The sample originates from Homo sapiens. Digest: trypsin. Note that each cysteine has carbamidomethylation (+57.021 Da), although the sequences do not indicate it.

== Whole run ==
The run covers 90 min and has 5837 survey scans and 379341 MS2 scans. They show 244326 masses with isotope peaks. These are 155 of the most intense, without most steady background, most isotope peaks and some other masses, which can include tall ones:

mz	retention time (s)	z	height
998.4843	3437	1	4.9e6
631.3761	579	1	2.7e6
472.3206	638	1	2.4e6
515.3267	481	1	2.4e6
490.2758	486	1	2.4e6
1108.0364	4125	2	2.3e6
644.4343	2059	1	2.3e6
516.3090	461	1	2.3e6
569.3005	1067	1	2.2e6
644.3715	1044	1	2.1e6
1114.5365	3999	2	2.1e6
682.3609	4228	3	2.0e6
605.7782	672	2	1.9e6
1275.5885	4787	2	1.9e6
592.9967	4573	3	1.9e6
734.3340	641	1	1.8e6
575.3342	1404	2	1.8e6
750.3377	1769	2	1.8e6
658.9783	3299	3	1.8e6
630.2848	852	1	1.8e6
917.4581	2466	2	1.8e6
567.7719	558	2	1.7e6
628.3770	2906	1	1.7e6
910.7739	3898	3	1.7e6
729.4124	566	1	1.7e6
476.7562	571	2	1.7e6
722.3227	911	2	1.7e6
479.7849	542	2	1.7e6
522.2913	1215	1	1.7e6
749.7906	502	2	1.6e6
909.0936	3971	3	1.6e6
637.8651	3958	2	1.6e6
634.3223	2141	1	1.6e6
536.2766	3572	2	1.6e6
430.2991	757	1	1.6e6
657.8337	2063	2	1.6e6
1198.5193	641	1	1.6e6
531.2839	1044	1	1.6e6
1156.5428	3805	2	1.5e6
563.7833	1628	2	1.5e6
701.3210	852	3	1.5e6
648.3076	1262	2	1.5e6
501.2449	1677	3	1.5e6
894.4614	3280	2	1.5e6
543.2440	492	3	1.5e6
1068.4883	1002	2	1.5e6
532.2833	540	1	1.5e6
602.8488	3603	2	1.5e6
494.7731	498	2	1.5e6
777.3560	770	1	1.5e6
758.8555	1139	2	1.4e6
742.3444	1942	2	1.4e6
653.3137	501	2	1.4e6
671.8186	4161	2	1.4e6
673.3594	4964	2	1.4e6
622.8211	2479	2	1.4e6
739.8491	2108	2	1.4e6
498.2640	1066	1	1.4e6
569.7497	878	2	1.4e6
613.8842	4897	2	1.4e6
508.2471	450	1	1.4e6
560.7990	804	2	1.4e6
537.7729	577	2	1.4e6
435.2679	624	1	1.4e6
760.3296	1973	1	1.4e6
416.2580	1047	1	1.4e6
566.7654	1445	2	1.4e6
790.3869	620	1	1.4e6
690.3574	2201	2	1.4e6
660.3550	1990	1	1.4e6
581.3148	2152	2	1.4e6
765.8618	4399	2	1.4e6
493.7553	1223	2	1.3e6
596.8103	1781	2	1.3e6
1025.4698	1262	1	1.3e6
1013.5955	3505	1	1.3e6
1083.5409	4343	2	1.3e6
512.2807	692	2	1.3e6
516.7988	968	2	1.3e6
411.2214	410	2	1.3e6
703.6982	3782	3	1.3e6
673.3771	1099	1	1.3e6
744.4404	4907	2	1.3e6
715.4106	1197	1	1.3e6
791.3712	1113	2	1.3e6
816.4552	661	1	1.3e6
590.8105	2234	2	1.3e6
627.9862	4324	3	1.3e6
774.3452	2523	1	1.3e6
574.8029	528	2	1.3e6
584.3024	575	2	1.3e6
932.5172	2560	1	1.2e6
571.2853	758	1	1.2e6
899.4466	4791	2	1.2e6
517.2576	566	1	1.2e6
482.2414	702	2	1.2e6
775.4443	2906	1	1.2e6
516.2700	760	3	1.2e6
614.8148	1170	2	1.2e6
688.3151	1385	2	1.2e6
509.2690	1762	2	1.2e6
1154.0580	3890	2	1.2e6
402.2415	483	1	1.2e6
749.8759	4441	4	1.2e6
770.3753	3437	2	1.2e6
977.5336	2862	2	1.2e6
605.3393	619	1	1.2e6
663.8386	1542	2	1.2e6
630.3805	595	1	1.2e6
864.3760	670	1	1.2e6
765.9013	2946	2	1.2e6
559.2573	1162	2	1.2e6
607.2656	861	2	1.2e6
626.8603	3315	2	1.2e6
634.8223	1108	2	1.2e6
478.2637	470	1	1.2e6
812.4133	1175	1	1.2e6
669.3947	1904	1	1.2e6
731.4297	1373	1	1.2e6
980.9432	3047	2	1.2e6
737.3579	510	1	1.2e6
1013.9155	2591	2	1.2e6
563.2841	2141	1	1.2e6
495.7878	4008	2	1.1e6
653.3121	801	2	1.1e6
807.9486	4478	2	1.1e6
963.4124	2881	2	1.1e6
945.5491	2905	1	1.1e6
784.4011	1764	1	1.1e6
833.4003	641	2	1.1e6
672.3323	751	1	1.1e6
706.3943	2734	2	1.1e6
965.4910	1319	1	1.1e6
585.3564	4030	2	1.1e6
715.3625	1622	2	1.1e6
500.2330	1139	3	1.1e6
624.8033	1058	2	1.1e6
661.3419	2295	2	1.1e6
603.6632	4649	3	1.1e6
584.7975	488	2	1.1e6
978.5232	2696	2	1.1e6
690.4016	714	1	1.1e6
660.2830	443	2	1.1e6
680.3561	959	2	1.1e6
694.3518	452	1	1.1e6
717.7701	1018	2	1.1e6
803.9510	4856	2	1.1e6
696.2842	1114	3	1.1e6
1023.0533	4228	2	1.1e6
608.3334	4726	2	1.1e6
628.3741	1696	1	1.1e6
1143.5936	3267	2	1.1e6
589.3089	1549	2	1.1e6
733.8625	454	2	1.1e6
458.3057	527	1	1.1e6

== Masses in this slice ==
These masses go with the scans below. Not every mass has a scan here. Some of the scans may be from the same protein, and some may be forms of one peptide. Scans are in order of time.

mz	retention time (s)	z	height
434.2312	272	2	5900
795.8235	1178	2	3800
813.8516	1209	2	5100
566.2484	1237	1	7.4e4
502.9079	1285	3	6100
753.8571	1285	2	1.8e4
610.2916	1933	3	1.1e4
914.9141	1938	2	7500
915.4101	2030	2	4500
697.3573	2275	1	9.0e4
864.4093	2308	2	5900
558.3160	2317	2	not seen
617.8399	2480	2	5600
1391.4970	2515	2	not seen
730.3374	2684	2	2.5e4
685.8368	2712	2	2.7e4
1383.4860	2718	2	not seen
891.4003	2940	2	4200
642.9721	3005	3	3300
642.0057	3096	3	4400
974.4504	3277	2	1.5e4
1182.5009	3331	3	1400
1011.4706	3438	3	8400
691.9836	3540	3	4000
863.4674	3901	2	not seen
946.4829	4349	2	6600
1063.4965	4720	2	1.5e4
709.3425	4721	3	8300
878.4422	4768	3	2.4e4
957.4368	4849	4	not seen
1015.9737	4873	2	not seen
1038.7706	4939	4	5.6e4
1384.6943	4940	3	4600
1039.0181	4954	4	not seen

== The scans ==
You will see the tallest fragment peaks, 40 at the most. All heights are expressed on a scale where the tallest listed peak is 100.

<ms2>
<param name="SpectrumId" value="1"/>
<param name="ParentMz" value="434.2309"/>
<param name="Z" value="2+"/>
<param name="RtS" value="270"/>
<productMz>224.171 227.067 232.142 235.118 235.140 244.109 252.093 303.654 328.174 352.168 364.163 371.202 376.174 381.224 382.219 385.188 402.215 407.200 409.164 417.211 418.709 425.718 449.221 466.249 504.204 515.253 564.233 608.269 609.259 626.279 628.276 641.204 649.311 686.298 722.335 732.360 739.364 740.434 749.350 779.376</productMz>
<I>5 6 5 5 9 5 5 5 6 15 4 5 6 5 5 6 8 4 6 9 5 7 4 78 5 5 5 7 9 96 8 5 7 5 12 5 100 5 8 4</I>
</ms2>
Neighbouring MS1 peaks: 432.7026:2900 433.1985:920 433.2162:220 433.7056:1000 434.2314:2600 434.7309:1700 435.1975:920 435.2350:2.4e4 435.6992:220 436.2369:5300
Candidate: KLCPHGR [secure, 99%]
Peak labels:
- y2, 232.142
- y4, 466.249
- y5, 626.279
- y6, 739.364
- b3, 402.215
- y3-NH3, 352.168
- y4-NH3, 449.221
- y5-NH3, 609.259
- y6-NH3, 722.335
- b2-H2O, 224.171
- b3-NH3, 385.188
- prec-NH3++, 425.718
- int PH, 235.118

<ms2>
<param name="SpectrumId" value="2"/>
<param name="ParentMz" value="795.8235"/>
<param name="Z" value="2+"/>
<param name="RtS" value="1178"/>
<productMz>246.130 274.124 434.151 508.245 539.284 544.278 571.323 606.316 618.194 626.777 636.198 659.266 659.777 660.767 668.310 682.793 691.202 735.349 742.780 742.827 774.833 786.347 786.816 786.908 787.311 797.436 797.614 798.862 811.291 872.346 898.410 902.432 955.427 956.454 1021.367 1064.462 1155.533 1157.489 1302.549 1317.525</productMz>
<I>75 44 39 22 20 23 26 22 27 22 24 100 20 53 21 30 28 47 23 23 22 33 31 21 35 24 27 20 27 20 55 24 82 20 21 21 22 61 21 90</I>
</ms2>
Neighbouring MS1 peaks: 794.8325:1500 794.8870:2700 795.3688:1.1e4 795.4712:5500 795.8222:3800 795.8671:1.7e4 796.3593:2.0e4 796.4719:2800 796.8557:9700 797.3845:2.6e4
Candidate: CICN(+0.98)SGYEVDSTGK [probable, 85%]
Peak labels:
- y6, 606.316
- y7, 735.349
- y8, 898.410
- y9, 955.427
- y11, 1157.489
- y12, 1317.525
- y12++, 659.266
- b2, 274.124
- b3, 434.151
- b5-H2O, 618.194
- a2, 246.130
- prec-H2O++, 786.816
- prec-NH3++, 787.311

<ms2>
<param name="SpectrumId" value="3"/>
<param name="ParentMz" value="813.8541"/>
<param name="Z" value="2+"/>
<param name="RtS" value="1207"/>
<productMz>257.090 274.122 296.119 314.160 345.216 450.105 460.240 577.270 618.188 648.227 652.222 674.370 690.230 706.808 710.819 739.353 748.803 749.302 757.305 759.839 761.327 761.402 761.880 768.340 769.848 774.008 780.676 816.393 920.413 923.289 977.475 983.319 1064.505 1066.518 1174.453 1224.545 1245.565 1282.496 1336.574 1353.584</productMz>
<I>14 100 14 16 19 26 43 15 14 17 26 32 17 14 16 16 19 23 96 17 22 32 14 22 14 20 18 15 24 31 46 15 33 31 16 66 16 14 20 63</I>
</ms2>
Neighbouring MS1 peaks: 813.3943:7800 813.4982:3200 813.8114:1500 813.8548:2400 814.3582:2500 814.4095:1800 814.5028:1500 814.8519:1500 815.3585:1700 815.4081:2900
Candidate: ICECSSESTLDPTK [secure, 99%]
Peak labels:
- y3, 345.216
- y4, 460.240
- y6, 674.370
- y7, 761.402
- y9, 977.475
- y10, 1064.505
- y11, 1224.545
- y12, 1353.584
- y13++, 757.305
- b2, 274.122
- b11, 1282.496
- y12-NH3, 1336.574
- y13-NH3++, 748.803
- y13-NH3++ isotope, 749.302

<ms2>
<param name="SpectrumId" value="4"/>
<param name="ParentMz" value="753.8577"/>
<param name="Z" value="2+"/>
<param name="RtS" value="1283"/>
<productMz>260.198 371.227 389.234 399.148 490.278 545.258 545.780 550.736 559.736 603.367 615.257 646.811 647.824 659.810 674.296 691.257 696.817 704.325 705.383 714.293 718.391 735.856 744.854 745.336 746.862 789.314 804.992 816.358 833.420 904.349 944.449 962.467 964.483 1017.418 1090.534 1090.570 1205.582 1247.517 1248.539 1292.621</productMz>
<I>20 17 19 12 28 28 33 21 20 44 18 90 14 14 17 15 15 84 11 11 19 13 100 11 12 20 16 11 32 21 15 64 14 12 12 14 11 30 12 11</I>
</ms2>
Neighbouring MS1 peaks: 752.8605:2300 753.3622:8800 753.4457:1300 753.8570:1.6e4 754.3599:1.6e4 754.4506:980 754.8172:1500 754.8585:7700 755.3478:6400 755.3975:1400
Candidate: VDSDKEDDITELK [secure, 99%]
Peak labels:
- y2, 260.198
- y3, 389.234
- y4, 490.278
- y5, 603.367
- y6, 718.391
- y7, 833.420
- y8, 962.467
- y9, 1090.570
- y9++, 545.780
- y10, 1205.582
- y11, 1292.621
- y11++, 646.811
- y12++, 704.325
- b5, 545.258
- b6, 674.296
- b7, 789.314
- b8, 904.349
- b9, 1017.418
- b10++, 559.736
- b11, 1247.517
- y3-H2O, 371.227
- y8-H2O, 944.449
- b4-H2O, 399.148
- b10-H2O++, 550.736
- b11-H2O++, 615.257
- prec-H2O++, 744.854
- prec-NH3++, 745.336

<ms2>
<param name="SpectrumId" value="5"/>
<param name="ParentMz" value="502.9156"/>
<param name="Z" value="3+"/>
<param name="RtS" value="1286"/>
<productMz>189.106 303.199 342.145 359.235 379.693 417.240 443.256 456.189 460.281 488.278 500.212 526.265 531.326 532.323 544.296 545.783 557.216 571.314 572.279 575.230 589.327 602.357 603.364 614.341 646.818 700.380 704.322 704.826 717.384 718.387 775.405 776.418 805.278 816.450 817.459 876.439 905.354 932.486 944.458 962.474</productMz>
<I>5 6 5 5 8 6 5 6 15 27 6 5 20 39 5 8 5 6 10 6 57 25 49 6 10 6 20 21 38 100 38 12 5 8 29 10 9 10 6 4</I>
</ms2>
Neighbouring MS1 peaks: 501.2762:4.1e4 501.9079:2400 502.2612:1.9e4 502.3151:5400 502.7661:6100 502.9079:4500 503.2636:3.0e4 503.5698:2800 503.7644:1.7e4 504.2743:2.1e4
The same neutral mass as scan 4, at another charge and at about the same time. Shared peaks include scan 4's y5, y6, y8, y9++, y11++ and y12++.
Candidate: VDSDKEDDITELK [probable, 90%]
Peak labels:
- y5, 603.364
- y6, 718.387
- y8, 962.474
- y9++, 545.783
- y11++, 646.818
- y12++, 704.322
- y6-H2O, 700.380
- y8-H2O, 944.458
- b9-H2O++, 500.212
- y12++ isotope, 704.826
Probably co-isolated: ETWTANVGK, charge 2, m/z 503.25; its peaks: y3 303.199, y4 417.240, y5 488.278, y6 589.327, y7 775.405

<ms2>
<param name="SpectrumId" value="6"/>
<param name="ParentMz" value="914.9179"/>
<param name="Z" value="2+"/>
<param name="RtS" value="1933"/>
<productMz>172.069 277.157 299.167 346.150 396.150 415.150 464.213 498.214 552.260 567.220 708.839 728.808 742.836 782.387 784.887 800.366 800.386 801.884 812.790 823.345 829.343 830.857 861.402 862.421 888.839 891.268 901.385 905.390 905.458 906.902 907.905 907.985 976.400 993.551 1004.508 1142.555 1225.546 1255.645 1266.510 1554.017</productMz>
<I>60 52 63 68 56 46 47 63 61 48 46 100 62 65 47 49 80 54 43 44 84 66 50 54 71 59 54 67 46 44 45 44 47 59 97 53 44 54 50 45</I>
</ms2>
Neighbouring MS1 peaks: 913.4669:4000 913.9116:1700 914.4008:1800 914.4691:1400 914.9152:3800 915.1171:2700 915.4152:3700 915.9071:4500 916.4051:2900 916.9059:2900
Candidate: NDANCIHMVDNGIVEK [uncertain, 60%]
Peak labels:
- y9, 1004.508
- y14++, 800.386
- b4, 415.150
- b11-H2O, 1266.510

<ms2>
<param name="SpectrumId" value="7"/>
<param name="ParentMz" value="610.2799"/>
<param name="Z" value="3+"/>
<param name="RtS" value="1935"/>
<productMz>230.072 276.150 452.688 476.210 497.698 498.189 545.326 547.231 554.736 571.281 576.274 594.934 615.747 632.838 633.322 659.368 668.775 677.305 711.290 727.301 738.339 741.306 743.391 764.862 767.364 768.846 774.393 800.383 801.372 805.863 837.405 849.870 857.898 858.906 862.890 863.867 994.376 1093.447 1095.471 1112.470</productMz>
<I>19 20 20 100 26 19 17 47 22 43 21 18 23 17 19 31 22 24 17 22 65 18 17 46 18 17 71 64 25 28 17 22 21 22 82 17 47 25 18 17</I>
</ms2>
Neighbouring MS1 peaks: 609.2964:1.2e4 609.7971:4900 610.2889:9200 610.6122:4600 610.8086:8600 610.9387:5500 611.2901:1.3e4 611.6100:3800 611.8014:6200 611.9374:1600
Candidate: NDANCIHMVDNGIVEK [probable, 90%]
Peak labels:
- y2, 276.150
- y5, 545.326
- y6, 659.368
- y7, 774.393
- y10++, 571.281
- y13++, 764.862
- y14++, 800.383
- y15++, 857.898
- b2, 230.072
Probably co-isolated: SGCRPFCEVYVGDER, charge 3, m/z 610.93; its peaks: y4 476.210, y6 738.339, y7 837.405, b8 994.376, b9 1093.447

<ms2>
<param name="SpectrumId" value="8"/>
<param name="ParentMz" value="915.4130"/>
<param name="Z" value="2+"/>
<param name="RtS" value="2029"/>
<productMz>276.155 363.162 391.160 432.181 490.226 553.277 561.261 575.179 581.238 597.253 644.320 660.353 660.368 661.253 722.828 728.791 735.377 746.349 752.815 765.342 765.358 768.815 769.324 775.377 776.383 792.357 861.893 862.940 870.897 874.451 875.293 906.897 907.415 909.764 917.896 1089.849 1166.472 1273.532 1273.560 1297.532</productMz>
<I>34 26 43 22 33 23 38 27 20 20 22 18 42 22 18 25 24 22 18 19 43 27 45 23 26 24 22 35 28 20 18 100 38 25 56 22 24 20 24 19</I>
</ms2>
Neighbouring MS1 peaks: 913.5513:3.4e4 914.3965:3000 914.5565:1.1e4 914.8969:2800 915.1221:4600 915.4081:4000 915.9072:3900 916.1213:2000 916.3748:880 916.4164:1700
Candidate: NDANCIHMVDN(+0.98)GIVEK [outside chance, 35%]
Peak labels:
- y2, 276.155
- y6, 660.353
- y7, 775.377
- y8, 874.451
- y13++, 765.358
- b5, 575.179
- y14-NH3++, 792.357
- b14-NH3++, 769.324
- prec-NH3++, 906.897

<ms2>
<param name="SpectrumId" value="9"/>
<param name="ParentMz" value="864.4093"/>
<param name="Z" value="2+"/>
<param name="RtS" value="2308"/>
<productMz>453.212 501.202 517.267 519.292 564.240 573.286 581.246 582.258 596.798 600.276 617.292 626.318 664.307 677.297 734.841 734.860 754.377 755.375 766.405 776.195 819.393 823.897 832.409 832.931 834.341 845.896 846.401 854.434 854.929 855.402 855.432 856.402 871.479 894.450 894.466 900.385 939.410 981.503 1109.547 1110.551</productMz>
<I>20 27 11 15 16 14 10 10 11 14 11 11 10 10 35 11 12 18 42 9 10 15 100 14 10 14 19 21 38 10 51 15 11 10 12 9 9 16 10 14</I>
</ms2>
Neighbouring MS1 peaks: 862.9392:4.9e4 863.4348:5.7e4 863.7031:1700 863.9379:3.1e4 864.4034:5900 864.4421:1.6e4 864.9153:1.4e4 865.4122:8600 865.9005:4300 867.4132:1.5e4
Candidate: M(+15.99)LGYTDHQFTELTR [uncertain, 55%]
Peak labels:
- y6, 766.405
- y7, 894.466
- b5, 582.258
- b7, 834.341
- b5-H2O, 564.240
- prec-CH4SO++, 832.409
- prec-H2O++, 855.402

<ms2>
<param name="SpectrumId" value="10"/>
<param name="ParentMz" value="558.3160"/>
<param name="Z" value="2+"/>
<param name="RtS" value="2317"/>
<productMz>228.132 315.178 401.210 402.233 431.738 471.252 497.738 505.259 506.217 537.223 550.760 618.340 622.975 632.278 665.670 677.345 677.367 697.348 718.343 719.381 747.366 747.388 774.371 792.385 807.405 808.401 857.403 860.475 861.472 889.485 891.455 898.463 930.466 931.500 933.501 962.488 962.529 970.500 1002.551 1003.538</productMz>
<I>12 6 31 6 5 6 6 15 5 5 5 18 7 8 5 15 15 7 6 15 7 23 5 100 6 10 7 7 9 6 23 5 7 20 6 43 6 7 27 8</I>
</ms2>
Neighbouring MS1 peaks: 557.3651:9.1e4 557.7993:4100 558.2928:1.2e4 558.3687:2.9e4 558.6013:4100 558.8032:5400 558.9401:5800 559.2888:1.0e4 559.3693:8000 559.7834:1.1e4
Candidate: IAALELGTAEK [secure, 99%]
Peak labels:
- y5, 505.259
- y6, 618.340
- y7, 747.388
- y8, 860.475
- y9, 931.500
- y10, 1002.551

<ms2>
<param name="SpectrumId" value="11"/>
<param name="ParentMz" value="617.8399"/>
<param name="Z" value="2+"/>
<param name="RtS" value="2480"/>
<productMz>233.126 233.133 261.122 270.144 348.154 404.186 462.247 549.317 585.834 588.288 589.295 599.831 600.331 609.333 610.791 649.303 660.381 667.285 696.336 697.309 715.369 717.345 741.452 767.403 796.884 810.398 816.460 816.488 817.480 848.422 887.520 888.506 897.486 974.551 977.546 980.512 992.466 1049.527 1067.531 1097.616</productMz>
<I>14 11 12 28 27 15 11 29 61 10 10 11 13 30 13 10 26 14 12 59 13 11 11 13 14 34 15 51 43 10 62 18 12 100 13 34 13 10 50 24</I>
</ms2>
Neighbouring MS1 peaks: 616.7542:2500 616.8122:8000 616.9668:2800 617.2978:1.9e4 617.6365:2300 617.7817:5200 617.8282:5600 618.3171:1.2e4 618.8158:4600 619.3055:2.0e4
Candidate: M(+15.99)LSAGVTEAVLK [probable, 90%]
Peak labels:
- y6, 660.381
- y8, 816.488
- y9, 887.520
- y10, 974.551
- b2, 261.122
- b3, 348.154
- y7-H2O, 741.452
- a2, 233.133
- prec-CH4SO++, 585.834
- prec-NH3++, 609.333

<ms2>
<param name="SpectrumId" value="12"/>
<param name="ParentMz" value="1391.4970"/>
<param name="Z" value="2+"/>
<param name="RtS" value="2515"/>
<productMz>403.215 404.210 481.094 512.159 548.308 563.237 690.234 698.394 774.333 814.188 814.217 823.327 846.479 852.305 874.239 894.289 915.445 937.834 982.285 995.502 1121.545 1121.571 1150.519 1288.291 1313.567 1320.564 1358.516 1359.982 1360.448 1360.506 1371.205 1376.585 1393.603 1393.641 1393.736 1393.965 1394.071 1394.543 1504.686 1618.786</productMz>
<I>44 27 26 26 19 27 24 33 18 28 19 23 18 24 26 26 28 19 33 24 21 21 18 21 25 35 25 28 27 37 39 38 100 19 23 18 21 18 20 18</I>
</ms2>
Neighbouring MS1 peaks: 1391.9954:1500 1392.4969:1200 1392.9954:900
Candidate: M(+15.99)DACCCSVGAAWGTEECEECPMR [uncertain, 55%]
Peak labels:
- y3, 403.215
- y4, 563.237
- b6, 814.188
- b8-H2O, 982.285

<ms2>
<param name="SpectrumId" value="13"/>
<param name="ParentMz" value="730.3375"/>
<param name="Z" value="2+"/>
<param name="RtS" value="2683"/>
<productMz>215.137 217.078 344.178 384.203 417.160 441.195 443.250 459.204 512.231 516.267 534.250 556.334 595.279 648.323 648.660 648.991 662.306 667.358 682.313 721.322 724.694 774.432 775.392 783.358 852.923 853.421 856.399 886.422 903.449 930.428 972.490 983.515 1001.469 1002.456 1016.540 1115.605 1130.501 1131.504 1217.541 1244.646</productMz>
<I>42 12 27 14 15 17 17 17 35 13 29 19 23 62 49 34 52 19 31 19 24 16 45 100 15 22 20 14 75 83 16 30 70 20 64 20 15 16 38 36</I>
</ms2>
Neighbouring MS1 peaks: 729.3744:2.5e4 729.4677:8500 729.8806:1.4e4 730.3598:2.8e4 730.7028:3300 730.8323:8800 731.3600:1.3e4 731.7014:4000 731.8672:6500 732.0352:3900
Candidate: EISEAFTSTGFDR [secure, 99%]
Peak labels:
- y5, 595.279
- y6, 682.313
- y7, 783.358
- y8, 930.428
- y9, 1001.469
- y10, 1130.501
- y11, 1217.541
- b4, 459.204
- b4-H2O, 441.195
- b5-H2O, 512.231
- a2, 215.137
- prec-H2O++, 721.322
- y10 isotope, 1131.504
Probably co-isolated: TIEVLQLQDQGSK, charge 2, m/z 729.89; its peaks: b3 344.178, b4 443.250, y5 534.250, b5 556.334, y6 662.306, y7 775.392, y8 903.449, y10 1115.605, y11 1244.646

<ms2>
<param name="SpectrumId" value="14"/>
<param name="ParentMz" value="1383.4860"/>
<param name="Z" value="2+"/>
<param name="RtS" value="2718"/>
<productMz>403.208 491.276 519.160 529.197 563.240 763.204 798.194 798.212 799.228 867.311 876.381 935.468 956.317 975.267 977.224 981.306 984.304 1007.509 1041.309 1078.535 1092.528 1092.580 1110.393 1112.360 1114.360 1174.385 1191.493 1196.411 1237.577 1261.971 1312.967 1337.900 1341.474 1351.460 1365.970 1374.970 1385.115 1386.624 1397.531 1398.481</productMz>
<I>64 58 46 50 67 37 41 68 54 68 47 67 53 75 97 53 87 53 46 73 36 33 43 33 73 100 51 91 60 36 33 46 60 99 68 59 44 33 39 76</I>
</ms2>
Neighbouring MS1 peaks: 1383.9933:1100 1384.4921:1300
Candidate: MDACCCSVGAAWGTEECEECPMR [probable, 90%]
Peak labels:
- y3, 403.208
- y4, 563.240
- y8, 1110.393
- y11, 1397.531
- b6, 798.212
- b8, 984.304
- b9, 1041.309
- b10, 1112.360
- b12-H2O, 1351.460
- prec-NH3++, 1374.970

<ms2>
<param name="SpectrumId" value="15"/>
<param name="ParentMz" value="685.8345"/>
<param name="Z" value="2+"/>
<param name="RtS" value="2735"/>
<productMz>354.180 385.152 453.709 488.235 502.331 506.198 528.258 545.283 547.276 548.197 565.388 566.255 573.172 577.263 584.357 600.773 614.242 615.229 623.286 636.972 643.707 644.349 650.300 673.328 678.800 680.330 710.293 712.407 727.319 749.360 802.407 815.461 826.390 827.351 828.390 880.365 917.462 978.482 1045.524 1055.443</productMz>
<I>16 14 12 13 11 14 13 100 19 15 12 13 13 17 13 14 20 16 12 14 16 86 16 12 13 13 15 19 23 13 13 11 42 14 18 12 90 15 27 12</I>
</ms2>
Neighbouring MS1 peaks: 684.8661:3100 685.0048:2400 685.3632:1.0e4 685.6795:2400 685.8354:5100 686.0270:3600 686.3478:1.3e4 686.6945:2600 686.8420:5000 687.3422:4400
Candidate: PGGNQCIVPICR [probable, 85%]
Peak labels:
- y4, 545.283
- y5, 644.349
- y7, 917.462
- y8, 1045.524
- b6, 614.242
- b7, 727.319
- b8, 826.390
- y4-NH3, 528.258
- b7-NH3, 710.293

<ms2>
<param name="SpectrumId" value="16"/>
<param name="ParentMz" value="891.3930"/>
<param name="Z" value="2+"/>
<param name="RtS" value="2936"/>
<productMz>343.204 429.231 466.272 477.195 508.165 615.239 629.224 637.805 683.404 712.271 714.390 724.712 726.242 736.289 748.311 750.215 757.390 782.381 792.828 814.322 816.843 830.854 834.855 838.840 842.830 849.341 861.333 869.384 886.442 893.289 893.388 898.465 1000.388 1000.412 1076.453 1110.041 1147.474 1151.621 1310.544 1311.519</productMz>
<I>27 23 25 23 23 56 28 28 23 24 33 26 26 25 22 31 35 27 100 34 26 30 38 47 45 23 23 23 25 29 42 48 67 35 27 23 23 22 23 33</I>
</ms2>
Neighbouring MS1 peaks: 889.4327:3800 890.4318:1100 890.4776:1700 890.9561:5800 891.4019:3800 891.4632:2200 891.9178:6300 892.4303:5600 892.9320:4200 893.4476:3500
Candidate: VVICYFGEGAASEGDAH [favoured, 80%]
Peak labels:
- y6, 615.239
- y9, 814.322
- y11, 1000.388
- y12, 1147.474
- y13, 1310.544
- b6, 782.381

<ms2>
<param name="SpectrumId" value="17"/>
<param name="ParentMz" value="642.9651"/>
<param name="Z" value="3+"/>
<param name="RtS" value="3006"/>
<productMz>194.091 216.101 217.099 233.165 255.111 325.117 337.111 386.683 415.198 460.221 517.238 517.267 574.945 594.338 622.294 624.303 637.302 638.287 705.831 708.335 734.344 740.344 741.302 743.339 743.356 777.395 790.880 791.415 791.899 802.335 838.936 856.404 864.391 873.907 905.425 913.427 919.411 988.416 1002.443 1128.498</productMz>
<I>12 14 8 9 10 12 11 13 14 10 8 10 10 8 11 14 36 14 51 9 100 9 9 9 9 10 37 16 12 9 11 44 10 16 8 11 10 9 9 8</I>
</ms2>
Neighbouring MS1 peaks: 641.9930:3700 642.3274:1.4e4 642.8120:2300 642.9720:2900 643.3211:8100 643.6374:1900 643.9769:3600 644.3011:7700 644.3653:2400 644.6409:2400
Candidate: TNMLGYTDHQFTELTR [probable, 90%]
Peak labels:
- y10++, 624.303
- y11++, 705.831
- y12++, 734.344
- y13++, 790.880
- y14++, 856.404
- y15++, 913.427
- b4, 460.221
- b5, 517.238

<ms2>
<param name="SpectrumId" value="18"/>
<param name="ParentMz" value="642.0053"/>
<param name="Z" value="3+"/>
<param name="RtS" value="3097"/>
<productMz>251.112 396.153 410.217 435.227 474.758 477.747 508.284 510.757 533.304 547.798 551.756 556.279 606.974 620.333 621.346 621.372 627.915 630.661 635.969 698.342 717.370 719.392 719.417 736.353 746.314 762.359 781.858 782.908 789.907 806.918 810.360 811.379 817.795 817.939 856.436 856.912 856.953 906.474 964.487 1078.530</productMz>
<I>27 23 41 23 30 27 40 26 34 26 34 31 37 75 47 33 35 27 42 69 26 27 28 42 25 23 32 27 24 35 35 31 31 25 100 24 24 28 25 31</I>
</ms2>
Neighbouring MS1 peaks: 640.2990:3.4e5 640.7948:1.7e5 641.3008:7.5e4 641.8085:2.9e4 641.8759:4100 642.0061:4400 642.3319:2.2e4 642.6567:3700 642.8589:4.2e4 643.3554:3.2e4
Candidate: LVTGHIPTEEQVSWLSK [probable, 90%]
Peak labels:
- y4, 533.304
- y5, 620.333
- y6, 719.417
- y15++, 856.436
- b5, 508.284
- b6, 621.372
- b9++, 474.758

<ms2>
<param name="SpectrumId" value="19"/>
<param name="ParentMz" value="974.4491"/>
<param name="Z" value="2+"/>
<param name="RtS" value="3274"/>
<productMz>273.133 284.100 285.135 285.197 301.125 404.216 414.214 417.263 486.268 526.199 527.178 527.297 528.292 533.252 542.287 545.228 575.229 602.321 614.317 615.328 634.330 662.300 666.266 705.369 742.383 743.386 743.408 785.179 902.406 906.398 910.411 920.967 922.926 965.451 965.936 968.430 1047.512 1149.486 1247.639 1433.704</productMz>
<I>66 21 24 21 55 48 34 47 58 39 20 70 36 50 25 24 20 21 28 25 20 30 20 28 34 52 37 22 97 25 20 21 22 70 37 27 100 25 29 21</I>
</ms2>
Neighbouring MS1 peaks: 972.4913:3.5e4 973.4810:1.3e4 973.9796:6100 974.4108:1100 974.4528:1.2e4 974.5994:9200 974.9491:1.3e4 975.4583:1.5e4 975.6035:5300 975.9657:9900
Candidate: HYLLSQGWWDEEQEK [secure, 99%]
Peak labels:
- y3, 404.216
- y4, 533.252
- y5, 662.300
- y8, 1149.486
- b2, 301.125
- b3, 414.214
- b4, 527.297
- b6, 742.383
- a2, 273.133
- prec-H2O++, 965.451
- prec-NH3++, 965.936

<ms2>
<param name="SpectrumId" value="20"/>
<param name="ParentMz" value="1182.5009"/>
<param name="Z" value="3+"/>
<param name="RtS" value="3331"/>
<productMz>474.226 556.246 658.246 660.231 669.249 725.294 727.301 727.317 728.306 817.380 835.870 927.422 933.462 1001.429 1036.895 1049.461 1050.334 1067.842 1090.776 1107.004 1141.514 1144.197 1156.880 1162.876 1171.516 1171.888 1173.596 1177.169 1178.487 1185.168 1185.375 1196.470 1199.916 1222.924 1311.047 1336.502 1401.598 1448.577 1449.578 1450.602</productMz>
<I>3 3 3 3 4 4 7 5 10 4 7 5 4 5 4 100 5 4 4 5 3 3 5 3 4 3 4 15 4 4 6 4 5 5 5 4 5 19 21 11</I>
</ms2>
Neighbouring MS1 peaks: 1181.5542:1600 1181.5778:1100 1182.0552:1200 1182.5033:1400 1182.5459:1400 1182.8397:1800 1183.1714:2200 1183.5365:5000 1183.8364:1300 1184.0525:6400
Candidate: TGACQDVDECQAIPGLCQGGNCINTVGSFECK [uncertain, 60%]
Peak labels:
- y6, 727.301
- y8, 927.422
- y15++, 835.870
- y19++, 1049.461
- y21++, 1141.514
- b13, 1448.577
- b13 isotope, 1449.578

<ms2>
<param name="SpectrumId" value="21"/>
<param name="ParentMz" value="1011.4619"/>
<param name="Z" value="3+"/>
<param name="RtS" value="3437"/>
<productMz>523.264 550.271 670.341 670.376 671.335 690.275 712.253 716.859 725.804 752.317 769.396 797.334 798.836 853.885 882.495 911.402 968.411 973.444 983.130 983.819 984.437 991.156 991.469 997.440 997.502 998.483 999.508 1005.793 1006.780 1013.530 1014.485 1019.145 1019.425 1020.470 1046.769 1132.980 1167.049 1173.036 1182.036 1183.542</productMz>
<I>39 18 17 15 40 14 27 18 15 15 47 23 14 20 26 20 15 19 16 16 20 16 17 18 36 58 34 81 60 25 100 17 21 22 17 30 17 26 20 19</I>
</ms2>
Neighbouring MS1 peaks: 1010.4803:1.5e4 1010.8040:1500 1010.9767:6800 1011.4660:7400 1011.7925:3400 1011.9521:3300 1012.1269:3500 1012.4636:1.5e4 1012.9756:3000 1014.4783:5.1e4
Candidate: M(+15.99)TNYGEEGTHVGSAAALDNTDLVFGQYR [probable, 90%]
Peak labels:
- y4, 523.264
- y5, 670.341
- y6, 769.396
- y7, 882.495
- y8, 997.502
- b6, 712.253
- b13++, 690.275
- b14++, 725.804
- b23++, 1182.036
- b15-H2O++, 752.317
- b23-H2O++, 1173.036
- prec-NH3+++, 1005.793

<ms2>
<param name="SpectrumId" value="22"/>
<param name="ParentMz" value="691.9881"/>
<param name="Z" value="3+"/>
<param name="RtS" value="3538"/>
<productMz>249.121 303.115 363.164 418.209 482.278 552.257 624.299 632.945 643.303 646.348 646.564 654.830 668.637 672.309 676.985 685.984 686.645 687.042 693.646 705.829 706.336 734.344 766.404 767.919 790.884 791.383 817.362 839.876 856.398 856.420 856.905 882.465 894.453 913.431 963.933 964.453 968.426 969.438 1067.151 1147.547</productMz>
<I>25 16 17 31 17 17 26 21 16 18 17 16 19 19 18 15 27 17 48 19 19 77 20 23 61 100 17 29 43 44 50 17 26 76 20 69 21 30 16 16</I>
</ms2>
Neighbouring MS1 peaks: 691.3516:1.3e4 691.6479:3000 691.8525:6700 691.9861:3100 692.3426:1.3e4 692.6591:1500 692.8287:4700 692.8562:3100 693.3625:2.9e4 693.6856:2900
Compared with scan 17, the neutral mass is about 147.07 Da heavier. Shared peaks include that scan's y10++, y11++, y12++, y13++, y14++ and y15++.
Candidate: FTNMLGYTDHQFTELTR [secure, 99%]
Peak labels:
- y6, 766.404
- y7, 894.453
- y10++, 624.299
- y11++, 705.829
- y12++, 734.344
- y13++, 790.884
- y14++, 856.398
- y15++, 913.431
- y16++, 963.933
- b2, 249.121
- b3, 363.164
- prec-H2O+++, 685.984
- y11++ isotope, 706.336
- y13++ isotope, 791.383
- y14++ isotope, 856.905

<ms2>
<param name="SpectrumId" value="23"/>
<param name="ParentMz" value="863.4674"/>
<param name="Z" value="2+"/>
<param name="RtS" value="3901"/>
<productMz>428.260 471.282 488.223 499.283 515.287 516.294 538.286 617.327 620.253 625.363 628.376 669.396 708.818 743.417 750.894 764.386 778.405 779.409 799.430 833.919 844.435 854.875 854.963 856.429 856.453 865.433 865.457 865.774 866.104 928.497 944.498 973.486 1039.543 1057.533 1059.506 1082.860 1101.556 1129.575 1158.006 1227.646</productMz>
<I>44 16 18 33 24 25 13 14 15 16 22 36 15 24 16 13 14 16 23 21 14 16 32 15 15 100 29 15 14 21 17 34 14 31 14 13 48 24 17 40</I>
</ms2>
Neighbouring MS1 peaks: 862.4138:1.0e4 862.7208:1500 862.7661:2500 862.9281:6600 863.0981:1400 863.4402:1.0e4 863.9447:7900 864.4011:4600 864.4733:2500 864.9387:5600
Candidate: VATQVGIEWNLSPVGR [probable, 90%]
Peak labels:
- y4, 428.260
- y5, 515.287
- y6, 628.376
- y8, 928.497
- y9, 1057.533
- y11, 1227.646
- y14++, 778.405
- b5, 499.283
- b7, 669.396
- y9-H2O, 1039.543
- prec-NH3++, 854.963

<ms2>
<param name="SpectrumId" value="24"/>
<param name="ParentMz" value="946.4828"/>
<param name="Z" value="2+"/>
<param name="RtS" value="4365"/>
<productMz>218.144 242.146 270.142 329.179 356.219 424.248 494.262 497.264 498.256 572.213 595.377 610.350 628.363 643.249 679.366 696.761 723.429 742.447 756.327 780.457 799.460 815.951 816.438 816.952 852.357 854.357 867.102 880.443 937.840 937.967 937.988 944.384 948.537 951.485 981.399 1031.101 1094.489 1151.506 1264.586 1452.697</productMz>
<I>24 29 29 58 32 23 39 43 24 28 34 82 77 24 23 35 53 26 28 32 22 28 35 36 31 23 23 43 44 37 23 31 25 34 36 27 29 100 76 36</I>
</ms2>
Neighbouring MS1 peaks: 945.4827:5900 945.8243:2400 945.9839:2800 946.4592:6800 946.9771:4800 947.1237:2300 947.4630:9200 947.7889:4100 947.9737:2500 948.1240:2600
Candidate: IQSISVLGLECEMDVAK [probable, 90%]
Peak labels:
- y7, 852.357
- y8, 981.399
- y9, 1094.489
- y10, 1151.506
- y11, 1264.586
- b2, 242.146
- b3, 329.179
- b6, 628.363
- b4-H2O, 424.248
- b6-H2O, 610.350
- b7-H2O, 723.429
- b8-H2O, 780.457
- prec-NH3++, 937.967

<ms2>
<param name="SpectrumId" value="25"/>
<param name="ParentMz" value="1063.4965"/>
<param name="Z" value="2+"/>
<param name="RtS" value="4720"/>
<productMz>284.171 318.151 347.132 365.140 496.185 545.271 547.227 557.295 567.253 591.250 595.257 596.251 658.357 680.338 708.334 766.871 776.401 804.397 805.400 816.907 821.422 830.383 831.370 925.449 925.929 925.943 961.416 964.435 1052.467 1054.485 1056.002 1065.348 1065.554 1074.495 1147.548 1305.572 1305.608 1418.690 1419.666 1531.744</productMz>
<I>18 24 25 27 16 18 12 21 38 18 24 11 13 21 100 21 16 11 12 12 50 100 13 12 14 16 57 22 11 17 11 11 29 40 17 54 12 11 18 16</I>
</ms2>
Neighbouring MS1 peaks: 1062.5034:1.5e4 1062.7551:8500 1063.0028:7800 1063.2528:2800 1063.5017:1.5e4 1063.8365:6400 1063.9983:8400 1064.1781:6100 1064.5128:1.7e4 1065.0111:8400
Candidate: YNSMVLICALMGSECLHK [secure, 99%]
Peak labels:
- y2, 284.171
- y4, 557.295
- y7, 830.383
- y8, 961.416
- y9, 1074.495
- y11, 1305.572
- y13, 1531.744
- b3, 365.140
- b4, 496.185
- b5, 595.257
- b6, 708.334
- b7, 821.422
- b3-H2O, 347.132
- b7-NH3, 804.397
- b8-NH3, 964.435
- b10-H2O, 1147.548
- a6, 680.338
- prec-H2O++, 1054.485

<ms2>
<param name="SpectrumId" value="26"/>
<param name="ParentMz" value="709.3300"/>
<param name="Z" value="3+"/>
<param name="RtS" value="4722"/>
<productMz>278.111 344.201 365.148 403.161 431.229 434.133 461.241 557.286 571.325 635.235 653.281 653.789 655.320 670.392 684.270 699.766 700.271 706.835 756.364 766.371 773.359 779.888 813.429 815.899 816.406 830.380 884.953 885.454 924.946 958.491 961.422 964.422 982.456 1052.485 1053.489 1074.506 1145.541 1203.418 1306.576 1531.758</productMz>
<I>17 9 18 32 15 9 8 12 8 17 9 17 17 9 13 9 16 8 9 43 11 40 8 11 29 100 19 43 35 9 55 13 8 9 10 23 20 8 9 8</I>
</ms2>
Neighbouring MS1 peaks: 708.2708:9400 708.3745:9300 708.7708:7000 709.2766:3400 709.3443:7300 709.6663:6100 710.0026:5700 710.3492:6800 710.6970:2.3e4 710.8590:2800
Same neutral mass as scan 25, at another charge and at about the same time. Shared peaks include scan 25's b3, y4, y7, y8, y9 and y13.
Candidate: YNSMVLICALMGSECLHK [secure, 99%]
Peak labels:
- y4, 557.286
- y6, 773.359
- y7, 830.380
- y8, 961.422
- y9, 1074.506
- y10, 1145.541
- y11++, 653.281
- y13, 1531.758
- y13++, 766.371
- y14++, 815.899
- y16++, 924.946
- b2, 278.111
- b3, 365.148
- b9, 1052.485
- b8-NH3, 964.422
- int MVL, 344.201
- int ECL, 403.161
- int SMVL, 431.229
- int GSEC, 434.133
- b9 isotope, 1053.489

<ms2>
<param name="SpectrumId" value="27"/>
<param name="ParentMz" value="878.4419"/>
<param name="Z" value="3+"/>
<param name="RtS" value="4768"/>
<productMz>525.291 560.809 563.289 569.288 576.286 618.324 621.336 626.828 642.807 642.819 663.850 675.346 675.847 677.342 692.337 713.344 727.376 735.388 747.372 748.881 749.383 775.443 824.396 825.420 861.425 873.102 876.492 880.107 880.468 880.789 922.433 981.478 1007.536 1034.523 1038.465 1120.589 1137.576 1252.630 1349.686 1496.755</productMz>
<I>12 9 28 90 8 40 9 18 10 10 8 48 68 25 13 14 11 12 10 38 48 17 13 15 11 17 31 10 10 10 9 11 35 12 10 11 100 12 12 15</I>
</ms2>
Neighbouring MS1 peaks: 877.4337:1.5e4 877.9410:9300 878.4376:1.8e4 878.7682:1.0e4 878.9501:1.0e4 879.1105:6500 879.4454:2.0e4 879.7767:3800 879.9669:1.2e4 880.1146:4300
Candidate: AALPSHVVTMLDNFPTNLHPMSQL [probable, 90%]
Peak labels:
- y7, 825.420
- y10, 1137.576
- y10++, 569.288
- y11++, 642.819
- b8, 775.443
- b9, 876.492
- b10, 1007.536
- b11++, 560.809
- b12++, 618.324
- b13, 1349.686
- b13++, 675.346
- b14, 1496.755
- b14++, 748.881
- y8-NH3, 922.433
- int PTNLH, 563.289
- int PSHVVT, 621.336
- b13++ isotope, 675.847
- b14++ isotope, 749.383

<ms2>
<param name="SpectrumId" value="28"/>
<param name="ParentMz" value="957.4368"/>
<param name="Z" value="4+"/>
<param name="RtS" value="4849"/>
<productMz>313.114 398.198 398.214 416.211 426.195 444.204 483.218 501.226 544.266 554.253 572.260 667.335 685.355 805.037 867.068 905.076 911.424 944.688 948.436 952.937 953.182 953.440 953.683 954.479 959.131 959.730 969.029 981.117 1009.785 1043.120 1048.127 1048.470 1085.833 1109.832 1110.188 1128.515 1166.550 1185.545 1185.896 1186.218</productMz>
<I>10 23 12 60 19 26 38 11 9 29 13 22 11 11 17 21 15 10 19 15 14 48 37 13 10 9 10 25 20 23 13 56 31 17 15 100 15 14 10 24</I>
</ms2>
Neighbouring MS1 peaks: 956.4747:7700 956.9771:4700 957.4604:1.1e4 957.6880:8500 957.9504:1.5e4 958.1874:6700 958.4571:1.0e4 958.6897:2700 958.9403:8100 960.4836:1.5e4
Candidate: EGSGIGAIDSNLDWSHNFTNMLGYTDHQFTELTR [uncertain, 60%]
Peak labels:
- y22+++, 905.076
- y25+++, 1009.785
- y26+++, 1048.127
- y27+++, 1085.833
- y29+++, 1128.515
- b5, 444.204
- b6, 501.226
- b7, 572.260
- b8, 685.355
- b4-H2O, 313.114
- b5-H2O, 426.195
- b6-H2O, 483.218
- b7-H2O, 554.253
- b8-H2O, 667.335
- a5, 416.211
- a7, 544.266
- prec-H2O++++, 952.937
- prec-NH3++++, 953.182
- prec-NH3++++ isotope, 953.440
- prec-NH3++++ 2nd isotope, 953.683

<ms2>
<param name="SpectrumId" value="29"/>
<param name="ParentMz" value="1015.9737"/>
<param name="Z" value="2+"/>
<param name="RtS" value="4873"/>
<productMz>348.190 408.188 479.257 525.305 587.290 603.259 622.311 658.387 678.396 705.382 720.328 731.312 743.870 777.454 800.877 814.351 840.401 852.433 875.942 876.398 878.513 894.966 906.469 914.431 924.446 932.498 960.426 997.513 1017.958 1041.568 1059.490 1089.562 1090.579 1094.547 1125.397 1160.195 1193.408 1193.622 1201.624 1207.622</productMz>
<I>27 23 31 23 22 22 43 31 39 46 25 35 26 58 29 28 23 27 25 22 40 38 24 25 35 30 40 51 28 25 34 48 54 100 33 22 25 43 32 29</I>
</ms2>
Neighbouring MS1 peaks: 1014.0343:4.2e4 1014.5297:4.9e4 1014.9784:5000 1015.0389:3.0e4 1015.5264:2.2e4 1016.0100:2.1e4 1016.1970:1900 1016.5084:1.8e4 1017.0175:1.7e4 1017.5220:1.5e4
Candidate: YGMTEMNYYTVLFGVSR [favoured, 80%]
Peak labels:
- y6, 678.396
- y7, 777.454
- y8, 878.513
- y9, 1041.568
- y14++, 840.401

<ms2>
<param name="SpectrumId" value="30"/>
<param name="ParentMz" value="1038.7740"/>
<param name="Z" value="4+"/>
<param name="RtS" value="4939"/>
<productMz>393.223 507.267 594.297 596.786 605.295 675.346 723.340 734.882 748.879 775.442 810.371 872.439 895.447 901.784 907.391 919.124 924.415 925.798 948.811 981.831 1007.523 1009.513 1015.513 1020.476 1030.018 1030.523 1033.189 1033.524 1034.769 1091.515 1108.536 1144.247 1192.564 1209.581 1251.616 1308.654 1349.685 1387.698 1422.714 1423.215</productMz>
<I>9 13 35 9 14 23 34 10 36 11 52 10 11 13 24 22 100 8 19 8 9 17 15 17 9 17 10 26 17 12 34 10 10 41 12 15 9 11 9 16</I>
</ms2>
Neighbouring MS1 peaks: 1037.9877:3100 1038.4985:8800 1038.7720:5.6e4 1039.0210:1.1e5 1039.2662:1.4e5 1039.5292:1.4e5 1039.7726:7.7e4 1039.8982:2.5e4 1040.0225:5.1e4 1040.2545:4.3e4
Relative to scan 27, this peptide measures about 1518.76 Da heavier. Shared peaks include scan 27's b8, b10, b13, b13++ and b14++.
Candidate: AALPSHVVTMLDNFPTNLHPMSQLSAAVTALNSESNFAR [probable, 90%]
Peak labels:
- y3, 393.223
- y4, 507.267
- y5, 594.297
- y6, 723.340
- y7, 810.371
- y8, 924.415
- y10, 1108.536
- y11, 1209.581
- y11++, 605.295
- y12, 1308.654
- b8, 775.442
- b10, 1007.523
- b13, 1349.685
- b13++, 675.346
- b14++, 748.879
- b19++, 1030.018
- b23++, 1251.616
- b24+++, 872.439
- b27++, 1422.714
- b27+++, 948.811
- b28+++, 981.831
- b29+++, 1015.513
- y8-NH3, 907.391
- y9-NH3, 1020.476
- y10-NH3, 1091.515
- y11-NH3, 1192.564
- y11-NH3++, 596.786
- b19++ isotope, 1030.523
- b27++ isotope, 1423.215

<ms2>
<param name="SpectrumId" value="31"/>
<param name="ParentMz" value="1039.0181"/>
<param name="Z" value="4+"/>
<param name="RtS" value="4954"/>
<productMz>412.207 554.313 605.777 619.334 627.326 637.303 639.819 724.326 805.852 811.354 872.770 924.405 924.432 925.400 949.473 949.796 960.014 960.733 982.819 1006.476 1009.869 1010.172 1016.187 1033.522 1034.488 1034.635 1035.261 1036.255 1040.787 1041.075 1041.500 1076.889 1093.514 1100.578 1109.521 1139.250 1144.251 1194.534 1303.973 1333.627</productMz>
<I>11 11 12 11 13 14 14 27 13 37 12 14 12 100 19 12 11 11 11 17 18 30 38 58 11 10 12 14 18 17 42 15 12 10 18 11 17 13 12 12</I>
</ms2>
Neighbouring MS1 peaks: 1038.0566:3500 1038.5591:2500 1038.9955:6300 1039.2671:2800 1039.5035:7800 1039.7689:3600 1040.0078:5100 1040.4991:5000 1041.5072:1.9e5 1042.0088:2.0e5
Against scan 30, this peptide measures about 0.98 Da heavier. Shifted by that mass: that scan's y6 to 724.326, y7 to 811.354, y8 to 925.400, y10 to 1109.521.
Candidate: AALPSHVVTMLDNFPTNLHPMSQLSAAVTALNSESN(+0.98)FAR [uncertain, 55%]
Peak labels:
- y6, 724.326
- y7, 811.354
- y8, 925.400
- y10, 1109.521
- b31+++, 1076.889

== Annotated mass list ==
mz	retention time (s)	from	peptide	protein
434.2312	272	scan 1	KLCPHGR	FBN1
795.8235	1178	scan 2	CICN(+0.98)SGYEVDSTGK	FBN1
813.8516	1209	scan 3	ICECSSESTLDPTK	FBN1
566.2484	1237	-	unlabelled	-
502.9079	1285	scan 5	VDSDKEDDITELK	RAP1GDS1
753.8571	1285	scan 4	VDSDKEDDITELK	RAP1GDS1
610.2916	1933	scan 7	NDANCIHMVDNGIVEK	RAP1GDS1
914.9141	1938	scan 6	NDANCIHMVDNGIVEK (uncertain)	RAP1GDS1, if the peptide is right
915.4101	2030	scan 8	NDANCIHMVDN(+0.98)GIVEK (only a guess)	RAP1GDS1, if the peptide is right
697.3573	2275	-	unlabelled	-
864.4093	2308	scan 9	M(+15.99)LGYTDHQFTELTR (uncertain)	CS, if the peptide is right
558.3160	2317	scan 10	IAALELGTAEK	RAP1GDS1
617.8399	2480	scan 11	M(+15.99)LSAGVTEAVLK	RAP1GDS1
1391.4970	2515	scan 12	M(+15.99)DACCCSVGAAWGTEECEECPMR (uncertain)	FBN1, if the peptide is right
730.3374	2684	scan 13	EISEAFTSTGFDR	BCL2L13
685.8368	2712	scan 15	PGGNQCIVPICR	FBN1 (or a close relative)
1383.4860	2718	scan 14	MDACCCSVGAAWGTEECEECPMR	FBN1
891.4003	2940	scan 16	VVICYFGEGAASEGDAH (uncertain)	BCKDHA, if the peptide is right
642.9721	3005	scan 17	TNMLGYTDHQFTELTR	CS
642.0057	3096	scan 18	LVTGHIPTEEQVSWLSK	CS
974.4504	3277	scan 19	HYLLSQGWWDEEQEK	BCKDHA
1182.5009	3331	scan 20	TGACQDVDECQAIPGLCQGGNCINTVGSFECK (uncertain)	FBN1, if the peptide is right
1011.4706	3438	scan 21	M(+15.99)TNYGEEGTHVGSAAALDNTDLVFGQYR	BCKDHA
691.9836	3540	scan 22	FTNMLGYTDHQFTELTR	CS
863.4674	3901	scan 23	VATQVGIEWNLSPVGR	COX7B
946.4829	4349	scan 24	IQSISVLGLECEMDVAK	PRMT9
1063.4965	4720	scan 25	YNSMVLICALMGSECLHK	RAP1GDS1
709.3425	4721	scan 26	YNSMVLICALMGSECLHK	RAP1GDS1
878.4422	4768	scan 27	AALPSHVVTMLDNFPTNLHPMSQL	CS
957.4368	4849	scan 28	EGSGIGAIDSNLDWSHNFTNMLGYTDHQFTELTR (uncertain)	CS, if the peptide is right
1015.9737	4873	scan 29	YGMTEMNYYTVLFGVSR (uncertain)	CS, if the peptide is right
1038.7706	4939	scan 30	AALPSHVVTMLDNFPTNLHPMSQLSAAVTALNSESNFAR	CS
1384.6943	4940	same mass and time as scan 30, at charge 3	AALPSHVVTMLDNFPTNLHPMSQLSAAVTALNSESNFAR	CS
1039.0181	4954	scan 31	AALPSHVVTMLDNFPTNLHPMSQLSAAVTALNSESN(+0.98)FAR (uncertain)	CS, if the peptide is right

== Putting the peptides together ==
- Scans 1, 2, 3, 14 and 15: 5 peptides of Fibrillin-1 (FBN1, P35555). These scans cover residues 75-86, 748-761, 829-842, 977-999 and 2388-2394 of its 2871 residues. 1 of the peptides could also come from a close relative. Scans 12 and 20 may belong here too.
- Scans 4, 5, 7, 10, 11, 25 and 26: 5 peptides of Rap1 GTPase-GDP dissociation stimulator 1 (RAP1GDS1, P52306). These scans cover residues 278-290, 346-361, 398-409, 517-527 and 553-570 of its 607 residues. Scans 6 and 8 may belong here too.
- Scans 17, 18, 22, 27 and 30: 5 peptides of Citrate synthase, mitochondrial (CS, O75390). These scans cover residues 123-139, 145-183 and 240-256 of its 466 residues. Scans 9, 28, 29 and 31 may belong here too.
- Scans 19 and 21: 2 peptides of 2-oxoisovalerate dehydrogenase subunit alpha, mitochondrial (BCKDHA, P12694). These scans cover residues 132-159 and 366-380 of its 445 residues. Scan 16 may belong here too.